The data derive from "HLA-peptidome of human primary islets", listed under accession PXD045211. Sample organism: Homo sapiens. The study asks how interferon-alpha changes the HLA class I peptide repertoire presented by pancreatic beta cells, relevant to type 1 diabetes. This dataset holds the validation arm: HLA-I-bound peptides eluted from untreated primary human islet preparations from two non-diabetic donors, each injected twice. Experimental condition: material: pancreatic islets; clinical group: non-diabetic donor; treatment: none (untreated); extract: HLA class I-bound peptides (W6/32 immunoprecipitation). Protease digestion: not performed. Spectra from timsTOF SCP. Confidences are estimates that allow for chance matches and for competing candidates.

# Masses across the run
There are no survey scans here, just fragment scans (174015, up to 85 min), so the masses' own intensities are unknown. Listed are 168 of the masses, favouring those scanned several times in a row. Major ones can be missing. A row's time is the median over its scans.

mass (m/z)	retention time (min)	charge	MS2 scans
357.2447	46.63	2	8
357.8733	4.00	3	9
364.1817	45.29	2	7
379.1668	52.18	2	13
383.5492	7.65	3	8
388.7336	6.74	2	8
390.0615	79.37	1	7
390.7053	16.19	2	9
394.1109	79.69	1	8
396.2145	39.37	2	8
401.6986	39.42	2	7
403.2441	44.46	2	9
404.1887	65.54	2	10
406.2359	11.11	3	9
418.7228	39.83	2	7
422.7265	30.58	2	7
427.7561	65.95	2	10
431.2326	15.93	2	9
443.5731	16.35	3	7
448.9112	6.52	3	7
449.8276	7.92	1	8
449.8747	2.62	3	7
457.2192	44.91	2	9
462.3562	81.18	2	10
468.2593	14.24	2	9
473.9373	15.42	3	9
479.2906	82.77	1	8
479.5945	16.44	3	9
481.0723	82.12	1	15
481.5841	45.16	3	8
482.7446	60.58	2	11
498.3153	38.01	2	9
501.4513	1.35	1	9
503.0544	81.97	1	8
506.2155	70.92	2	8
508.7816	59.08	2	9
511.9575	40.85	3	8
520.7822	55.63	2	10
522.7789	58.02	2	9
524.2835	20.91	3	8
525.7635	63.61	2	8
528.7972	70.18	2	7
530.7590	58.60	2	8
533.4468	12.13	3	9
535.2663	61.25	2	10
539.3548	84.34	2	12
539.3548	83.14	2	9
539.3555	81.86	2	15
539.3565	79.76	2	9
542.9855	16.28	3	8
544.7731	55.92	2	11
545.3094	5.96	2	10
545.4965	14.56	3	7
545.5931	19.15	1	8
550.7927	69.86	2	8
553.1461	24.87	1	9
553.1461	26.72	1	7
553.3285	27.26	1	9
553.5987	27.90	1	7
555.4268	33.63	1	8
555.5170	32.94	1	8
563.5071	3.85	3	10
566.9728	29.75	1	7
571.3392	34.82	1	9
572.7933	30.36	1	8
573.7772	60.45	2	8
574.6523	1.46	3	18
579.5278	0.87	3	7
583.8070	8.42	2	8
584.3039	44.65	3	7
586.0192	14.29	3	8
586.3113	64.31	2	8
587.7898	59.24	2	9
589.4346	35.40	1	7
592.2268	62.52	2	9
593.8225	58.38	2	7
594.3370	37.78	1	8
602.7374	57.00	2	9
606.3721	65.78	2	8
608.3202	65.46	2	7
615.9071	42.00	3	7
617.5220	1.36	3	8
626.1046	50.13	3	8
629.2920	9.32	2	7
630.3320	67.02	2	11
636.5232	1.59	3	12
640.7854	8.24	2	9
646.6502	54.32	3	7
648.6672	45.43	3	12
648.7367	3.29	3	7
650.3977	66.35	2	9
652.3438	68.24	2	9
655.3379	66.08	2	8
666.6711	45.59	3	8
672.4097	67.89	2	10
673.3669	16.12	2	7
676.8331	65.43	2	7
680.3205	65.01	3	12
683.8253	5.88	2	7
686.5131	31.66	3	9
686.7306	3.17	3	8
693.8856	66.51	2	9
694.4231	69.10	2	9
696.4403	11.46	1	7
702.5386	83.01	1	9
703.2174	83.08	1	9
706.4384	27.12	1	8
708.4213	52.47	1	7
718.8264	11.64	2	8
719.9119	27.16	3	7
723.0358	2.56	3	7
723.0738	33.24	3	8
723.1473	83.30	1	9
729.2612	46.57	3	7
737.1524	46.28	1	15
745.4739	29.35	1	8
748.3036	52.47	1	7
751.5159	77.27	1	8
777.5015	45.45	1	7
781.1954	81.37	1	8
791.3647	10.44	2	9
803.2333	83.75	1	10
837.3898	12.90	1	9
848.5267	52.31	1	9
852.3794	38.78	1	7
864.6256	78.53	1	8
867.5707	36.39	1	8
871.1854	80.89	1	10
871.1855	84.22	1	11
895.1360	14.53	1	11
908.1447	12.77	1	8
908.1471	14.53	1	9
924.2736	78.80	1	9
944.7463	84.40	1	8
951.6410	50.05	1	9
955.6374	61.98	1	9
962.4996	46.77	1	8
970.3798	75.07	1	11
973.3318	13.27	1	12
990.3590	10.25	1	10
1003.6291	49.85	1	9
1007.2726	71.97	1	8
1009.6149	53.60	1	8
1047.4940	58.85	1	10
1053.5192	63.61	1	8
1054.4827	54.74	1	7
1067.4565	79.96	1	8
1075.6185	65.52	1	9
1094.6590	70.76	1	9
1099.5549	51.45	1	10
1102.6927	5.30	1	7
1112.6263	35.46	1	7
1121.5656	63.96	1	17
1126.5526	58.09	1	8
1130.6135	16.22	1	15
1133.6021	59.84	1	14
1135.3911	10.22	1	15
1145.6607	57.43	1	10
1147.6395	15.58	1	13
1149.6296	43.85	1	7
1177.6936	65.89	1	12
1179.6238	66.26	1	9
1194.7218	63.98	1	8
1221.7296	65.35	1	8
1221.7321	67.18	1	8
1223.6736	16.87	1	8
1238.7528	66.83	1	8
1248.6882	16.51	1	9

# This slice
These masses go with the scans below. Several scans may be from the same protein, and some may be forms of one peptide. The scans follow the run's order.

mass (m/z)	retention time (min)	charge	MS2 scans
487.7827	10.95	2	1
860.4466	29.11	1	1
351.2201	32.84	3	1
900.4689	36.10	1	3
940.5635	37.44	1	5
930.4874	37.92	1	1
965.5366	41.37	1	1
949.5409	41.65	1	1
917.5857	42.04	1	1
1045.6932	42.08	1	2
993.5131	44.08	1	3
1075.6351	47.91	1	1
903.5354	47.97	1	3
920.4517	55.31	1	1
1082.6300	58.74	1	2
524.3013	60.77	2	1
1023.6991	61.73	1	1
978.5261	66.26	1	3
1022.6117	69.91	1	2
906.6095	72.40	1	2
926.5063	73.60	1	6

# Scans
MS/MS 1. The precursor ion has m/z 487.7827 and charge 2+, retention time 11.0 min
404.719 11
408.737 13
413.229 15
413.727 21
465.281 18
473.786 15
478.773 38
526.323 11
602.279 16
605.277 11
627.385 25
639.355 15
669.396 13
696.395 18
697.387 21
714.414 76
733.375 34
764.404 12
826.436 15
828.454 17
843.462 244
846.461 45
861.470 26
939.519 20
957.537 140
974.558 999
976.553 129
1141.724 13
Likeliest peptide: KLKAEGSEI (prob. 98%)
Annotation:
413.229	b8-18^2
478.773	precursor-18^2
605.277	y6
627.385	b6
697.387	b7-17
714.414	b7
733.375	y7
826.436	b8-17
828.454	y8-18
843.462	b8
846.461	y8
974.558	precursor

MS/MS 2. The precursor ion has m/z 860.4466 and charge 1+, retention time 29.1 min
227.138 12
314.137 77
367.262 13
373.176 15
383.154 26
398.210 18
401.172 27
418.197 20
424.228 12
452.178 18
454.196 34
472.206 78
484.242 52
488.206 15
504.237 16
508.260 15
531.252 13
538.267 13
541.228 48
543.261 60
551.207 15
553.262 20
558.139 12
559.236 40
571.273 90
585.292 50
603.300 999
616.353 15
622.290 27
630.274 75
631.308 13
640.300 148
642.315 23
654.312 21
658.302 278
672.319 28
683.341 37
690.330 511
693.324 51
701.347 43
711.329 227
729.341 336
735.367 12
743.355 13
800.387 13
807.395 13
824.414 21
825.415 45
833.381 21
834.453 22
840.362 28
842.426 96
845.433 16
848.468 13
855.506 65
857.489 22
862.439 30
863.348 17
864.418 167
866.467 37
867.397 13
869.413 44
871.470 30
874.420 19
Likeliest peptide: AVSPESSAL (prob. 99%)
Annotation:
314.137	internal-SPE
401.172	internal-SPES
472.206	internal-PESSA
484.242	b5
553.262	b6-18
571.273	b6
585.292	y6-18
603.300	y6
640.300	b7-18
658.302	b7
672.319	y7-18
690.330	y7
701.347	a8
711.329	b8-18
729.341	b8
842.426	precursor-18

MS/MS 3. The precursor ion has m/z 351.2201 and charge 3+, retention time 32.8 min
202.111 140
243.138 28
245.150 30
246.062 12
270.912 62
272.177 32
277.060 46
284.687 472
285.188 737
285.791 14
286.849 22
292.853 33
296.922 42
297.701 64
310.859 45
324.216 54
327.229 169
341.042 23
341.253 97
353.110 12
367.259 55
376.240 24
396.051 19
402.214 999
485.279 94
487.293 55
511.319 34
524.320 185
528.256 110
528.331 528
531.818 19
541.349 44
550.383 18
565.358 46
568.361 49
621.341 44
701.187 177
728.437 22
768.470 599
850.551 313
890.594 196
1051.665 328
Likeliest peptide: no peptide assigned

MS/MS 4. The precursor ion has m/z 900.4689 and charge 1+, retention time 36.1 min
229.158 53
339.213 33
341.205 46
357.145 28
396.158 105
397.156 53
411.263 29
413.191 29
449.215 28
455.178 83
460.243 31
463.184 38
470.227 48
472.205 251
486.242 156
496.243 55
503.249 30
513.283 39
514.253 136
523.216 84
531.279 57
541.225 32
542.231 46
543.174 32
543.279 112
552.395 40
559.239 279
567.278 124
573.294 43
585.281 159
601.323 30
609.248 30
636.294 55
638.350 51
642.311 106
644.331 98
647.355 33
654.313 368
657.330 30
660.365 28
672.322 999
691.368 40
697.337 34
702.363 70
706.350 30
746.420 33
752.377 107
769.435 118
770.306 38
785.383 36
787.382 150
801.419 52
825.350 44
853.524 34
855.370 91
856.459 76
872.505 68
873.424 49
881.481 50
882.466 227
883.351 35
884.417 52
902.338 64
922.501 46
Likeliest peptide: IPSDTASPL (prob. 80%); LSESPASLP (prob. 15%)
Annotation, assuming the first:
229.158	y2
413.191	b4
472.205	internal-PSDTA
496.243	b5-18
514.253	b5
559.239	internal-PSDTAS
567.278	b6-18
585.281	b6
644.331	a7
654.313	b7-18
672.322	b7
787.382	y8
882.466	precursor-18

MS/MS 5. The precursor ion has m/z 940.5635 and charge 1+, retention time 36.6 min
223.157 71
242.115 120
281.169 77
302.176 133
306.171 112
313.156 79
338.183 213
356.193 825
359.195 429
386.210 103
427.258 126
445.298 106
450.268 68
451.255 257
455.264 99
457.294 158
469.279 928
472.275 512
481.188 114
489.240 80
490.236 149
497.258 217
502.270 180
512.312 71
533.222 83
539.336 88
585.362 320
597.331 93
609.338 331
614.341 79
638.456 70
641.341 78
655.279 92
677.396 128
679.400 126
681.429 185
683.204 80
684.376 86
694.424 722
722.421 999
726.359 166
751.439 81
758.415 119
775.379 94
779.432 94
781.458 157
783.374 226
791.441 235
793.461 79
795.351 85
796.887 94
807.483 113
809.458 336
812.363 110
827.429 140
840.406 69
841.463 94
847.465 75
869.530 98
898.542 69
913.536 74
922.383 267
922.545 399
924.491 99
Likeliest peptide: ASTVILHSI (prob. 99%)
Annotation:
338.183	y3-18
356.193	y3
359.195	b4
469.279	y4
472.275	b5
585.362	b6
681.429	y6
694.424	a7
722.421	b7
781.458	a8
791.441	b8-18
809.458	b8
922.545	precursor-18

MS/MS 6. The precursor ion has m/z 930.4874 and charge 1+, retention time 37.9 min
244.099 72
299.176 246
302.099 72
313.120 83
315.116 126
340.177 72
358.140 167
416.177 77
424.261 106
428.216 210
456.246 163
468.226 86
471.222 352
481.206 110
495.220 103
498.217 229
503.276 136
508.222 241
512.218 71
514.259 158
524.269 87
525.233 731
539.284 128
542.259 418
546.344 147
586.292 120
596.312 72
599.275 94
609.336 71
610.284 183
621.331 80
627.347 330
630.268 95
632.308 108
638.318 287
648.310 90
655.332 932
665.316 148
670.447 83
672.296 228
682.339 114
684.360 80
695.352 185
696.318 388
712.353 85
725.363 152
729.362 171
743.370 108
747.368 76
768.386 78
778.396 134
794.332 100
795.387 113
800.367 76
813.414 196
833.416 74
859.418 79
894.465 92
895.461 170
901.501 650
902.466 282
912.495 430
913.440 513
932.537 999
Likeliest peptide: ALNENLGTV (prob. 99%)
Annotation:
299.176	b3
428.216	b4
503.276	y5
514.259	a5
525.233	b5-17
542.259	b5
627.347	a6
632.308	y6
638.318	b6-17
655.332	b6
684.360	a7
695.352	b7-17
712.353	b7
729.362	y7-17
795.387	b8-18
813.414	b8
859.418	y8
912.495	precursor-18
913.440	precursor-17

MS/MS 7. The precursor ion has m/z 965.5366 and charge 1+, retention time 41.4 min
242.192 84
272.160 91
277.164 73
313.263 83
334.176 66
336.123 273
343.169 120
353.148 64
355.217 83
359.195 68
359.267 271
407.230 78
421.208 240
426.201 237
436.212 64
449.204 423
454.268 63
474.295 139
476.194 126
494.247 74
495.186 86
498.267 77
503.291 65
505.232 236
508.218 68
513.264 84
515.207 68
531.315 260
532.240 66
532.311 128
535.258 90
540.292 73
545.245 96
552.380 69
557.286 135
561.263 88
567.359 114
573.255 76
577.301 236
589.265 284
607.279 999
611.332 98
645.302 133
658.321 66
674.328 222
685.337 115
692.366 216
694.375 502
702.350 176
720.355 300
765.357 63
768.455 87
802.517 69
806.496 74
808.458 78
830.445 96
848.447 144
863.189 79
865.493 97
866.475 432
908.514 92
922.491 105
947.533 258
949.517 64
Likeliest peptide: GTIYGDLKV (prob. 99%)
Annotation:
272.160	b3
334.176	internal-IYG
336.123	internal-YGD
359.267	y3
449.204	internal-IYGD
474.295	y4
531.315	y5
532.311	y5 M+1
589.265	b6-18
607.279	b6
692.366	a7
694.375	y6
702.350	b7-18
720.355	b7
830.445	b8-18
848.447	b8
908.514	y8
947.533	precursor-18

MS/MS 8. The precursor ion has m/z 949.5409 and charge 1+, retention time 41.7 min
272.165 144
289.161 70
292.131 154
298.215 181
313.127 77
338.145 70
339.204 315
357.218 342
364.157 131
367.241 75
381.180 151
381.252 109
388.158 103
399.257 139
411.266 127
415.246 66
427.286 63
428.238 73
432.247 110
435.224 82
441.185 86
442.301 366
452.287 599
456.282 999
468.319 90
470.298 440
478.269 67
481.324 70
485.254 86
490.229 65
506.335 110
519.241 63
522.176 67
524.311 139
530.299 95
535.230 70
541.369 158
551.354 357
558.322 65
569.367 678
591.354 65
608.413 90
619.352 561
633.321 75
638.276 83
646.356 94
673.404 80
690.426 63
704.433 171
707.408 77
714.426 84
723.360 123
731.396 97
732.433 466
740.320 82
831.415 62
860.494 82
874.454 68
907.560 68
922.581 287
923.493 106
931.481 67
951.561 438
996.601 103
Likeliest peptide: ILATAVYQA (prob. 99%)
Annotation:
272.165	internal-TAV
298.215	b3
357.218	internal-LATA
381.180	y3
381.252	b4-18
399.257	b4
435.224	internal-TAVY
442.301	a5
452.287	b5-18
470.298	b5
541.369	a6
551.354	b6-18
569.367	b6
704.433	a7
714.426	b7-18
723.360	y7
732.433	b7
860.494	b8

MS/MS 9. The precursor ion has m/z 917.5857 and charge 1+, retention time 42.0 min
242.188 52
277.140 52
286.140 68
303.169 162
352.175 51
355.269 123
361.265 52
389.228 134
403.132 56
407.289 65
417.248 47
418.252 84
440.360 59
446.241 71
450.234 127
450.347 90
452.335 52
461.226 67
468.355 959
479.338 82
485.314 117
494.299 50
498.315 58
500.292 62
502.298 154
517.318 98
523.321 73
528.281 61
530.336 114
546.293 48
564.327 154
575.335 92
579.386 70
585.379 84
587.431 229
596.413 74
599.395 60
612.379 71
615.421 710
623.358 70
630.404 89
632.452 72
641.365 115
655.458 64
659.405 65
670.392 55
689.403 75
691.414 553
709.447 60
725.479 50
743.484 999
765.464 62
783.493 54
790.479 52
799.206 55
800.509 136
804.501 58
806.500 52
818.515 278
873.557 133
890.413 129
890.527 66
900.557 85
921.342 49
Likeliest peptide: LLKLFQGV (prob. 99%)
Annotation:
242.188	internal-LK
303.169	y3
355.269	b3
440.360	a4
446.241	internal-LFQG
450.234	y4
450.347	b4-18
468.355	b4
517.318	internal-KLFQ
546.293	y5-17
587.431	a5
615.421	b5
691.414	y6
725.479	b6-18
743.484	b6
800.509	b7
804.501	y7
900.557	precursor-17

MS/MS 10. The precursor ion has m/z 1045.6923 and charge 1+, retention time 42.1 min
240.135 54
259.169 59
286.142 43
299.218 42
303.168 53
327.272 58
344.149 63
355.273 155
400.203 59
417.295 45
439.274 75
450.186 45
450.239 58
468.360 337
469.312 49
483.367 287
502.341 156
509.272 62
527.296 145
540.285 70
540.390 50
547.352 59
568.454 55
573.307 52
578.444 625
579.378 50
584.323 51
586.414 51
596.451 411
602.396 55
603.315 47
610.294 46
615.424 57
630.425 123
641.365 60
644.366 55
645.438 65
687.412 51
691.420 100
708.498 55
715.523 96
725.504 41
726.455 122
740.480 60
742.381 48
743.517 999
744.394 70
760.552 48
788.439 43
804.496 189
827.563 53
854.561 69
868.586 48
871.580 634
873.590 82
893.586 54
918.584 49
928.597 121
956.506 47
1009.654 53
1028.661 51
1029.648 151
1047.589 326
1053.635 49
Relative to scan 9, this peptide measures about 128.11 Da heavier. The peaks in common include that scan's y3, y4, y6 and y7. Shifted by that mass: that scan's b3 to 483.367 (b4 here), b4 to 596.451 (b5 here), b5 to 743.517 (b6 here), b6 to 871.580 (b7 here), b7 to 928.597 (b8 here).
Likeliest peptide: KLLKLFQGV (prob. 99%)
Annotation:
303.168	y3
327.272	a3
355.273	b3
450.239	y4
468.360	internal-LLKL
483.367	b4
502.341	internal-LKLF
568.454	a5
578.444	b5-18
596.451	b5
691.420	y6
715.523	a6
725.504	b6-18
743.517	b6
804.496	y7
854.561	b7-17
871.580	b7
928.597	b8
1028.661	precursor-17

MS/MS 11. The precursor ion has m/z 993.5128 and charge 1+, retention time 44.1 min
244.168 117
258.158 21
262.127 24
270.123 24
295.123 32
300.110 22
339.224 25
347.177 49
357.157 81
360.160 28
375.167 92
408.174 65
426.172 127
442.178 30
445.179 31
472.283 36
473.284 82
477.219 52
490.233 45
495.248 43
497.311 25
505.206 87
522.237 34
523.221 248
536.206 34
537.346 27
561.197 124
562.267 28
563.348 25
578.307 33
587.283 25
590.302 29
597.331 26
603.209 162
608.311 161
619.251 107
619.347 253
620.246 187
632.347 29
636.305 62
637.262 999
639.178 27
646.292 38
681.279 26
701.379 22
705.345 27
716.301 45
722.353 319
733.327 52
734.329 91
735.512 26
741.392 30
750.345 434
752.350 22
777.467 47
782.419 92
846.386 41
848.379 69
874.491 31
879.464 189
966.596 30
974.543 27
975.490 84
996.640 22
Likeliest peptide: NPYFDIPK (prob. 99%)
Annotation:
244.168	y2
347.177	a3
375.167	b3
426.172	internal-YFD
472.283	y4
505.206	b4-17
522.237	b4
523.221	internal-PYFD
619.251	b5-18
619.347	y5
620.246	b5-17
636.305	internal-PYFDI
637.262	b5
722.353	a6
733.327	b6-17
750.345	b6
782.419	y6
879.464	y7
975.490	precursor-18

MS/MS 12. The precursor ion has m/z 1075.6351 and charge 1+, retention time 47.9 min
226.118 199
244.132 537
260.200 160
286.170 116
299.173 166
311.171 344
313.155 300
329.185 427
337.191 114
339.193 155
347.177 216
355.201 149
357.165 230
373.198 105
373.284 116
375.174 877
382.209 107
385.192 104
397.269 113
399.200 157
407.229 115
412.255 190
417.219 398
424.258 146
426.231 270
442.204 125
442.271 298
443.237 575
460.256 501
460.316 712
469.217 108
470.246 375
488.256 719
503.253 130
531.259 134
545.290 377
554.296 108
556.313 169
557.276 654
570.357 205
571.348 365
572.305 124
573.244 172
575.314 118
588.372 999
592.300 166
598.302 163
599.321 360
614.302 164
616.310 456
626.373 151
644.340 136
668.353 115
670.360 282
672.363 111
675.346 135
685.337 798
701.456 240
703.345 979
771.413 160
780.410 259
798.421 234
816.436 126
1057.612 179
Likeliest peptide: ATAMLQSLLK (prob. 99%)
Annotation:
244.132	b3
260.200	y2
311.171	internal-LQS-18
329.185	internal-LQS
347.177	a4
373.198	internal-MLQ
373.284	y3
375.174	b4
417.219	internal-TAML
442.271	internal-LQSL
460.256	a5
460.316	y4
470.246	b5-18
488.256	b5
570.357	y5-18
571.348	y5-17
588.372	y5
598.302	b6-18
616.310	b6
675.346	a7
685.337	b7-18
701.456	y6
703.345	b7
798.421	b8-18
816.436	b8
1057.612	precursor-18

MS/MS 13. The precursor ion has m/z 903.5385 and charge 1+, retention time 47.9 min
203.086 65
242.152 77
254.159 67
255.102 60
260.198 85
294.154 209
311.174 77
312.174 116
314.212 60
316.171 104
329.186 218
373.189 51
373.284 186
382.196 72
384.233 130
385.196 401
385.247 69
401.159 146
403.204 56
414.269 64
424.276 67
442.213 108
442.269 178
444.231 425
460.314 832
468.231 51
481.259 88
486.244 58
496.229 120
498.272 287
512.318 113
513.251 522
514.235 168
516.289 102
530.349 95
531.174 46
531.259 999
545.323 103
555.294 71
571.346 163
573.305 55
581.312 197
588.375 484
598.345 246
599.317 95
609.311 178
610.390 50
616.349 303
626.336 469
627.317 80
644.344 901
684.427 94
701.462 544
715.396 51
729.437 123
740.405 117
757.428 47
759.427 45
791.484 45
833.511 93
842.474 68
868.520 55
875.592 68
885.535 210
Compared with scan 12, the neutral mass is about 172.10 Da lighter. The peaks in common include scan 12's y2, y3, y4, y5 and y6. Moved by the same mass: that scan's b7 to 531.259 (b5 here), b8 to 644.344 (b6 here).
Likeliest peptide: AMLQSLLK (prob. 99%)
Annotation:
203.086	b2
242.152	internal-LQ
260.198	y2
311.174	internal-LQS-18
314.212	internal-SLL
316.171	b3
329.186	internal-LQS
373.189	internal-MLQ
373.284	y3
442.269	internal-LQSL
444.231	b4
460.314	y4
513.251	b5-18
514.235	b5-17
531.259	b5
571.346	y5-17
588.375	y5
616.349	a6
626.336	b6-18
627.317	b6-17
644.344	b6
684.427	y6-17
701.462	y6
729.437	a7
740.405	b7-17
757.428	b7
885.535	precursor-18

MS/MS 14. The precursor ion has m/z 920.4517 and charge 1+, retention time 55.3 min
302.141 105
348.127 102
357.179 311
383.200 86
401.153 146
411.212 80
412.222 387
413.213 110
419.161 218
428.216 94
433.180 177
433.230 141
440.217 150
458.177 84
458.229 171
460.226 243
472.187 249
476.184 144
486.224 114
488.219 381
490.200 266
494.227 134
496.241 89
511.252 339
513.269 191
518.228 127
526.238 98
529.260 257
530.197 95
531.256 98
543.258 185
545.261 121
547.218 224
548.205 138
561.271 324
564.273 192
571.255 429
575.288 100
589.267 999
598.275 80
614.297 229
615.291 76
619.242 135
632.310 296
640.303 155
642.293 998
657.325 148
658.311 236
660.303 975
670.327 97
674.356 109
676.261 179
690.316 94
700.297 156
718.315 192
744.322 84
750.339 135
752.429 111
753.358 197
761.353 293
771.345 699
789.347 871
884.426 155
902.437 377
Likeliest peptide: GLADMTAEL (prob. 99%)
Annotation:
302.141	internal-TAE
348.127	internal-DMT
357.179	b4
419.161	internal-ADMT
433.180	internal-MTAE
433.230	y4
460.226	a5
488.219	b5
561.271	a6
564.273	y5
571.255	b6-18
589.267	b6
632.310	a7
642.293	b7-18
660.303	b7
750.339	y7
761.353	a8
771.345	b8-18
789.347	b8
902.437	precursor-18

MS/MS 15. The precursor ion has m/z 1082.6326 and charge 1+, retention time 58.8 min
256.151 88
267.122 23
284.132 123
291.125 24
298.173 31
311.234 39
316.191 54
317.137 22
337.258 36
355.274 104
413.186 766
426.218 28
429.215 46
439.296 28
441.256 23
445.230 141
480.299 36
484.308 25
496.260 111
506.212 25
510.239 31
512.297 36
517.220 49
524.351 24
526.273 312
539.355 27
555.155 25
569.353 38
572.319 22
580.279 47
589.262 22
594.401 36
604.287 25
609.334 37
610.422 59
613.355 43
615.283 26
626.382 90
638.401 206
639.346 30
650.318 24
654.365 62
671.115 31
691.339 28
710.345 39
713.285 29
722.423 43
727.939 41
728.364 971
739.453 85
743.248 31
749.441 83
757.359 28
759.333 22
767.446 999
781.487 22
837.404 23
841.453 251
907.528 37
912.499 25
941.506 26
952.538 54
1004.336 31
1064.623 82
Likeliest peptide: KLLPWEPSL (prob. 99%)
Annotation:
298.173	y3-18
316.191	y3
355.274	b3
413.186	internal-PWE
445.230	y4
510.239	internal-PWEP
526.273	internal-LPWE
638.401	b5
710.345	y6-18
728.364	y6
739.453	a6
749.441	b6-18
767.446	b6
841.453	y7
1064.623	precursor-18

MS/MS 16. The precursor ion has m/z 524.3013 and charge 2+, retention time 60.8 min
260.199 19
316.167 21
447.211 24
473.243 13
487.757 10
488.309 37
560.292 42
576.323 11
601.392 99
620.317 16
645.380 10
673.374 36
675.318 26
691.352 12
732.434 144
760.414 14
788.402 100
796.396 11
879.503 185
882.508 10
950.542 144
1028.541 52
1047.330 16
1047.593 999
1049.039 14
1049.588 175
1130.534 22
Likeliest peptide: PAFMLLDLK (prob. 99%)
Annotation:
260.199	y2
316.167	b3
447.211	b4
473.243	internal-MLLD
488.309	y4
560.292	b5
601.392	y5
645.380	a6
673.374	b6
732.434	y6
760.414	a7
788.402	b7
879.503	y7
950.542	y8
1047.593	precursor

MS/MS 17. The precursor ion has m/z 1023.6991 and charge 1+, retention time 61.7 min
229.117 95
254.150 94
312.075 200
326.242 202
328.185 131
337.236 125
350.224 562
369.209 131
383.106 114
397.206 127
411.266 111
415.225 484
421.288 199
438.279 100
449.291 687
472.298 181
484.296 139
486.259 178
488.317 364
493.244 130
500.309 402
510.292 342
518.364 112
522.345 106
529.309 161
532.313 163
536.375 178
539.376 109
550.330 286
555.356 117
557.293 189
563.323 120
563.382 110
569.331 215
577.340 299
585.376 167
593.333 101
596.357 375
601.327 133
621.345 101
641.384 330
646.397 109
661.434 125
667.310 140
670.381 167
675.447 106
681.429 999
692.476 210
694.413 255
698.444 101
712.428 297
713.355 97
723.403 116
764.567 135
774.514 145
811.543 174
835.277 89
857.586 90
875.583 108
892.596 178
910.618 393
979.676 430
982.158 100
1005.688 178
Likeliest peptide: VLLPLRVTL (prob. 85%)
Annotation:
326.242	b3
488.317	y4
518.364	b5-18
536.375	b5
675.447	b6-17
681.429	y6-17
692.476	b6
698.444	y6
774.514	b7-17
811.543	y7
875.583	b8-17
892.596	b8
1005.688	precursor-18

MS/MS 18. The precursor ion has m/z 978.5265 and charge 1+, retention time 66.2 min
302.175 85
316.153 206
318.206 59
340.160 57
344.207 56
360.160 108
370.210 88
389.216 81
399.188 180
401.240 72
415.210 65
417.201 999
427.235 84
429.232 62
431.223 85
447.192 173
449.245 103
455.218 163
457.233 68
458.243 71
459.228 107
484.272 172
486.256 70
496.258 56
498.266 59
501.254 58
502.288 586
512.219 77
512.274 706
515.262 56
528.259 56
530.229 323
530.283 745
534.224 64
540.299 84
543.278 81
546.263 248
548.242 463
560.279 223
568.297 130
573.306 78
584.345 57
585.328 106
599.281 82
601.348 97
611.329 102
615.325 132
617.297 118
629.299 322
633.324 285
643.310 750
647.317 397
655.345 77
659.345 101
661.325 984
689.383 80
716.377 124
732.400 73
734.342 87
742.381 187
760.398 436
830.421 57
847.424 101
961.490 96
Likeliest peptide: TLSDIMVSL (prob. 99%)
Annotation:
302.175	b3
316.153	internal-LSD
318.206	y3
344.207	internal-IMV
360.160	internal-DIM
399.188	b4-18
417.201	b4
429.232	internal-LSDI
447.192	internal-SDIM
449.245	y4
459.228	internal-DIMV
502.288	a5
512.274	b5-18
530.283	b5
633.324	a6
643.310	b6-18
659.345	y6-18
661.325	b6
732.400	a7
742.381	b7-18
760.398	b7
847.424	b8
961.490	precursor-17

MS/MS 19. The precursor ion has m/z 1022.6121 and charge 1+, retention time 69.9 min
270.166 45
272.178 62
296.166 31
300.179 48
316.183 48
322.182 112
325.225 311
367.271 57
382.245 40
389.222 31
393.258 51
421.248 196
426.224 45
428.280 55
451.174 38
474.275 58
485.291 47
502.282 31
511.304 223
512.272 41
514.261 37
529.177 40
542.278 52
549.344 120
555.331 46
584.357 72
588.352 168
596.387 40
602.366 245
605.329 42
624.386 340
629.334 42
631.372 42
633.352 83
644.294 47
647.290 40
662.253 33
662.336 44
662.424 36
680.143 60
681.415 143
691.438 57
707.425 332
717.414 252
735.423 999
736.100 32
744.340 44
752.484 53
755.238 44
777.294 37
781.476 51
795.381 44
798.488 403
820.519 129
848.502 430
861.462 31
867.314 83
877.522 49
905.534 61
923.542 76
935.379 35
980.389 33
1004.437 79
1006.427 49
Likeliest peptide: (pyro)-QIPVKWIGV (prob. 99%)
Annotation:
322.182	b3
325.225	internal-PVK
393.258	a4
421.248	b4
474.275	y4
485.291	internal-KWIG
511.304	internal-PVKW
549.344	b5
602.366	y5
624.386	internal-PVKWI
681.415	internal-PVKWIG
707.425	a6
717.414	b6-18
735.423	b6
781.476	y7-17
798.488	y7
820.519	a7
848.502	b7
905.534	b8

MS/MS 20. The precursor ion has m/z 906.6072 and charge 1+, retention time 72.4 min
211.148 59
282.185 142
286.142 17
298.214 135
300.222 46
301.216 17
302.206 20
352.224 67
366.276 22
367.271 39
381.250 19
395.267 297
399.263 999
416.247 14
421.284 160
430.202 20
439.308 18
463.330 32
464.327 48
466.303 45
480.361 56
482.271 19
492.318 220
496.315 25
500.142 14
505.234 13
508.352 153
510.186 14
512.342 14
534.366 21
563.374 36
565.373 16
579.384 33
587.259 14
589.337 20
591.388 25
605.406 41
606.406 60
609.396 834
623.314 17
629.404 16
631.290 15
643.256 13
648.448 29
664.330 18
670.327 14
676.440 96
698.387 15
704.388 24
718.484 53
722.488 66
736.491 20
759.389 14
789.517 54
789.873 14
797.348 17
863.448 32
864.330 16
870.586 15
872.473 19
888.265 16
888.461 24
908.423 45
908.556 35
Likeliest peptide: ALIPIPLAV (prob. 99%)
Annotation:
211.148	internal-IP
282.185	internal-PLA
298.214	b3
302.206	y3
367.271	a4
381.250	y4-18
395.267	b4
399.263	y4
421.284	internal-IPIP
480.361	a5
492.318	internal-PIPLA
508.352	b5
512.342	y5
605.406	b6
609.396	y6
718.484	b7
722.488	y7
789.517	b8

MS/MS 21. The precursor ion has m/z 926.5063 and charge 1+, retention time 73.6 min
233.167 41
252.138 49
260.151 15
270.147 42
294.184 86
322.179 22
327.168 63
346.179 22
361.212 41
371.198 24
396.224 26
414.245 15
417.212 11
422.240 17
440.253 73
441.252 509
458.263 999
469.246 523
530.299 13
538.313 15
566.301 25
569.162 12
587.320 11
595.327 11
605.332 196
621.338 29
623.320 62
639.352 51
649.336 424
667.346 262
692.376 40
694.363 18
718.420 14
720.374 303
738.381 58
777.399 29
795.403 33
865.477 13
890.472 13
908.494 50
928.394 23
Likeliest peptide: (pyro)-QPLFPTAGL (prob. 99%)
Annotation:
252.138	internal-PTA-18
270.147	internal-PTA
294.184	a3
322.179	b3
327.168	internal-PTAG
346.179	internal-FPT
361.212	y4
417.212	internal-FPTA
440.253	y5-18
441.252	a4
458.263	y5
469.246	b4
538.313	a5
566.301	b5
587.320	y6-18
605.332	y6
639.352	a6
649.336	b6-18
667.346	b6
718.420	y7
720.374	b7-18
738.381	b7
777.399	b8-18
795.403	b8
908.494	precursor-18

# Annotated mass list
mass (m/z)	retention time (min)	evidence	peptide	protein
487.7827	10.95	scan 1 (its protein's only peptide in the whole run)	KLKAEGSEI	P4HB (rests on one peptide)
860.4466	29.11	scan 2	AVSPESSAL	GGT6
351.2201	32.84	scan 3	unknown	-
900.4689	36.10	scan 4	IPSDTASPL (uncertain)	GIGYF2, if the peptide is right
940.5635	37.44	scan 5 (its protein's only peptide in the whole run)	ASTVILHSI	PGAP3 (rests on one peptide)
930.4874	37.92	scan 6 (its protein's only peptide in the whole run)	ALNENLGTV	EEA1 (rests on one peptide)
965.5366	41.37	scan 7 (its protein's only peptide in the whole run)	GTIYGDLKV	AARS1 (rests on one peptide)
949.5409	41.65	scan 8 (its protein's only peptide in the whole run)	ILATAVYQA	MED4 (rests on one peptide)
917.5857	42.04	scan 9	LLKLFQGV	GIGYF2
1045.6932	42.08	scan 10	KLLKLFQGV	GIGYF2
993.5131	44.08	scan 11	NPYFDIPK	MYO6
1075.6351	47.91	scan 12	ATAMLQSLLK	MYO6
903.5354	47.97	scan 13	AMLQSLLK	MYO6
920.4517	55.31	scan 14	GLADMTAEL	STAP2
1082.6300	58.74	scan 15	KLLPWEPSL	GGT6
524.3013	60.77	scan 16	PAFMLLDLK	DBT
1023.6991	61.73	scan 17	VLLPLRVTL	-
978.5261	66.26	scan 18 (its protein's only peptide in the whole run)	TLSDIMVSL	TEX10 (rests on one peptide)
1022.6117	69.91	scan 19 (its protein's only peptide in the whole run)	(pyro)-QIPVKWIGV	ADSS2 (rests on one peptide)
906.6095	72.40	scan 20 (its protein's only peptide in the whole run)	ALIPIPLAV	CD58 (rests on one peptide)
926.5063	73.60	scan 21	(pyro)-QPLFPTAGL	STAP2

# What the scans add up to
- Scans 2 and 15: 2 peptides of Glutathione hydrolase 6 (GGT6, Q6P531). These scans cover residues 12-20 and 345-353 of its 493 residues.
- Scans 9 and 10: 2 peptides of GRB10-interacting GYF protein 2 (GIGYF2, Q6Y7W6). These scans cover residues 1120-1128 of its 1299 residues. Scan 4 may belong here too.
- Scans 11, 12 and 13: 3 peptides of Unconventional myosin-VI (MYO6, Q9UM54). These scans cover residues 98-105 and 1285-1294 of its 1294 residues.
- Scans 14 and 21: 2 peptides of Signal-transducing adaptor protein 2 (STAP2, Q9UGK3). These scans cover residues 376-391 of its 403 residues.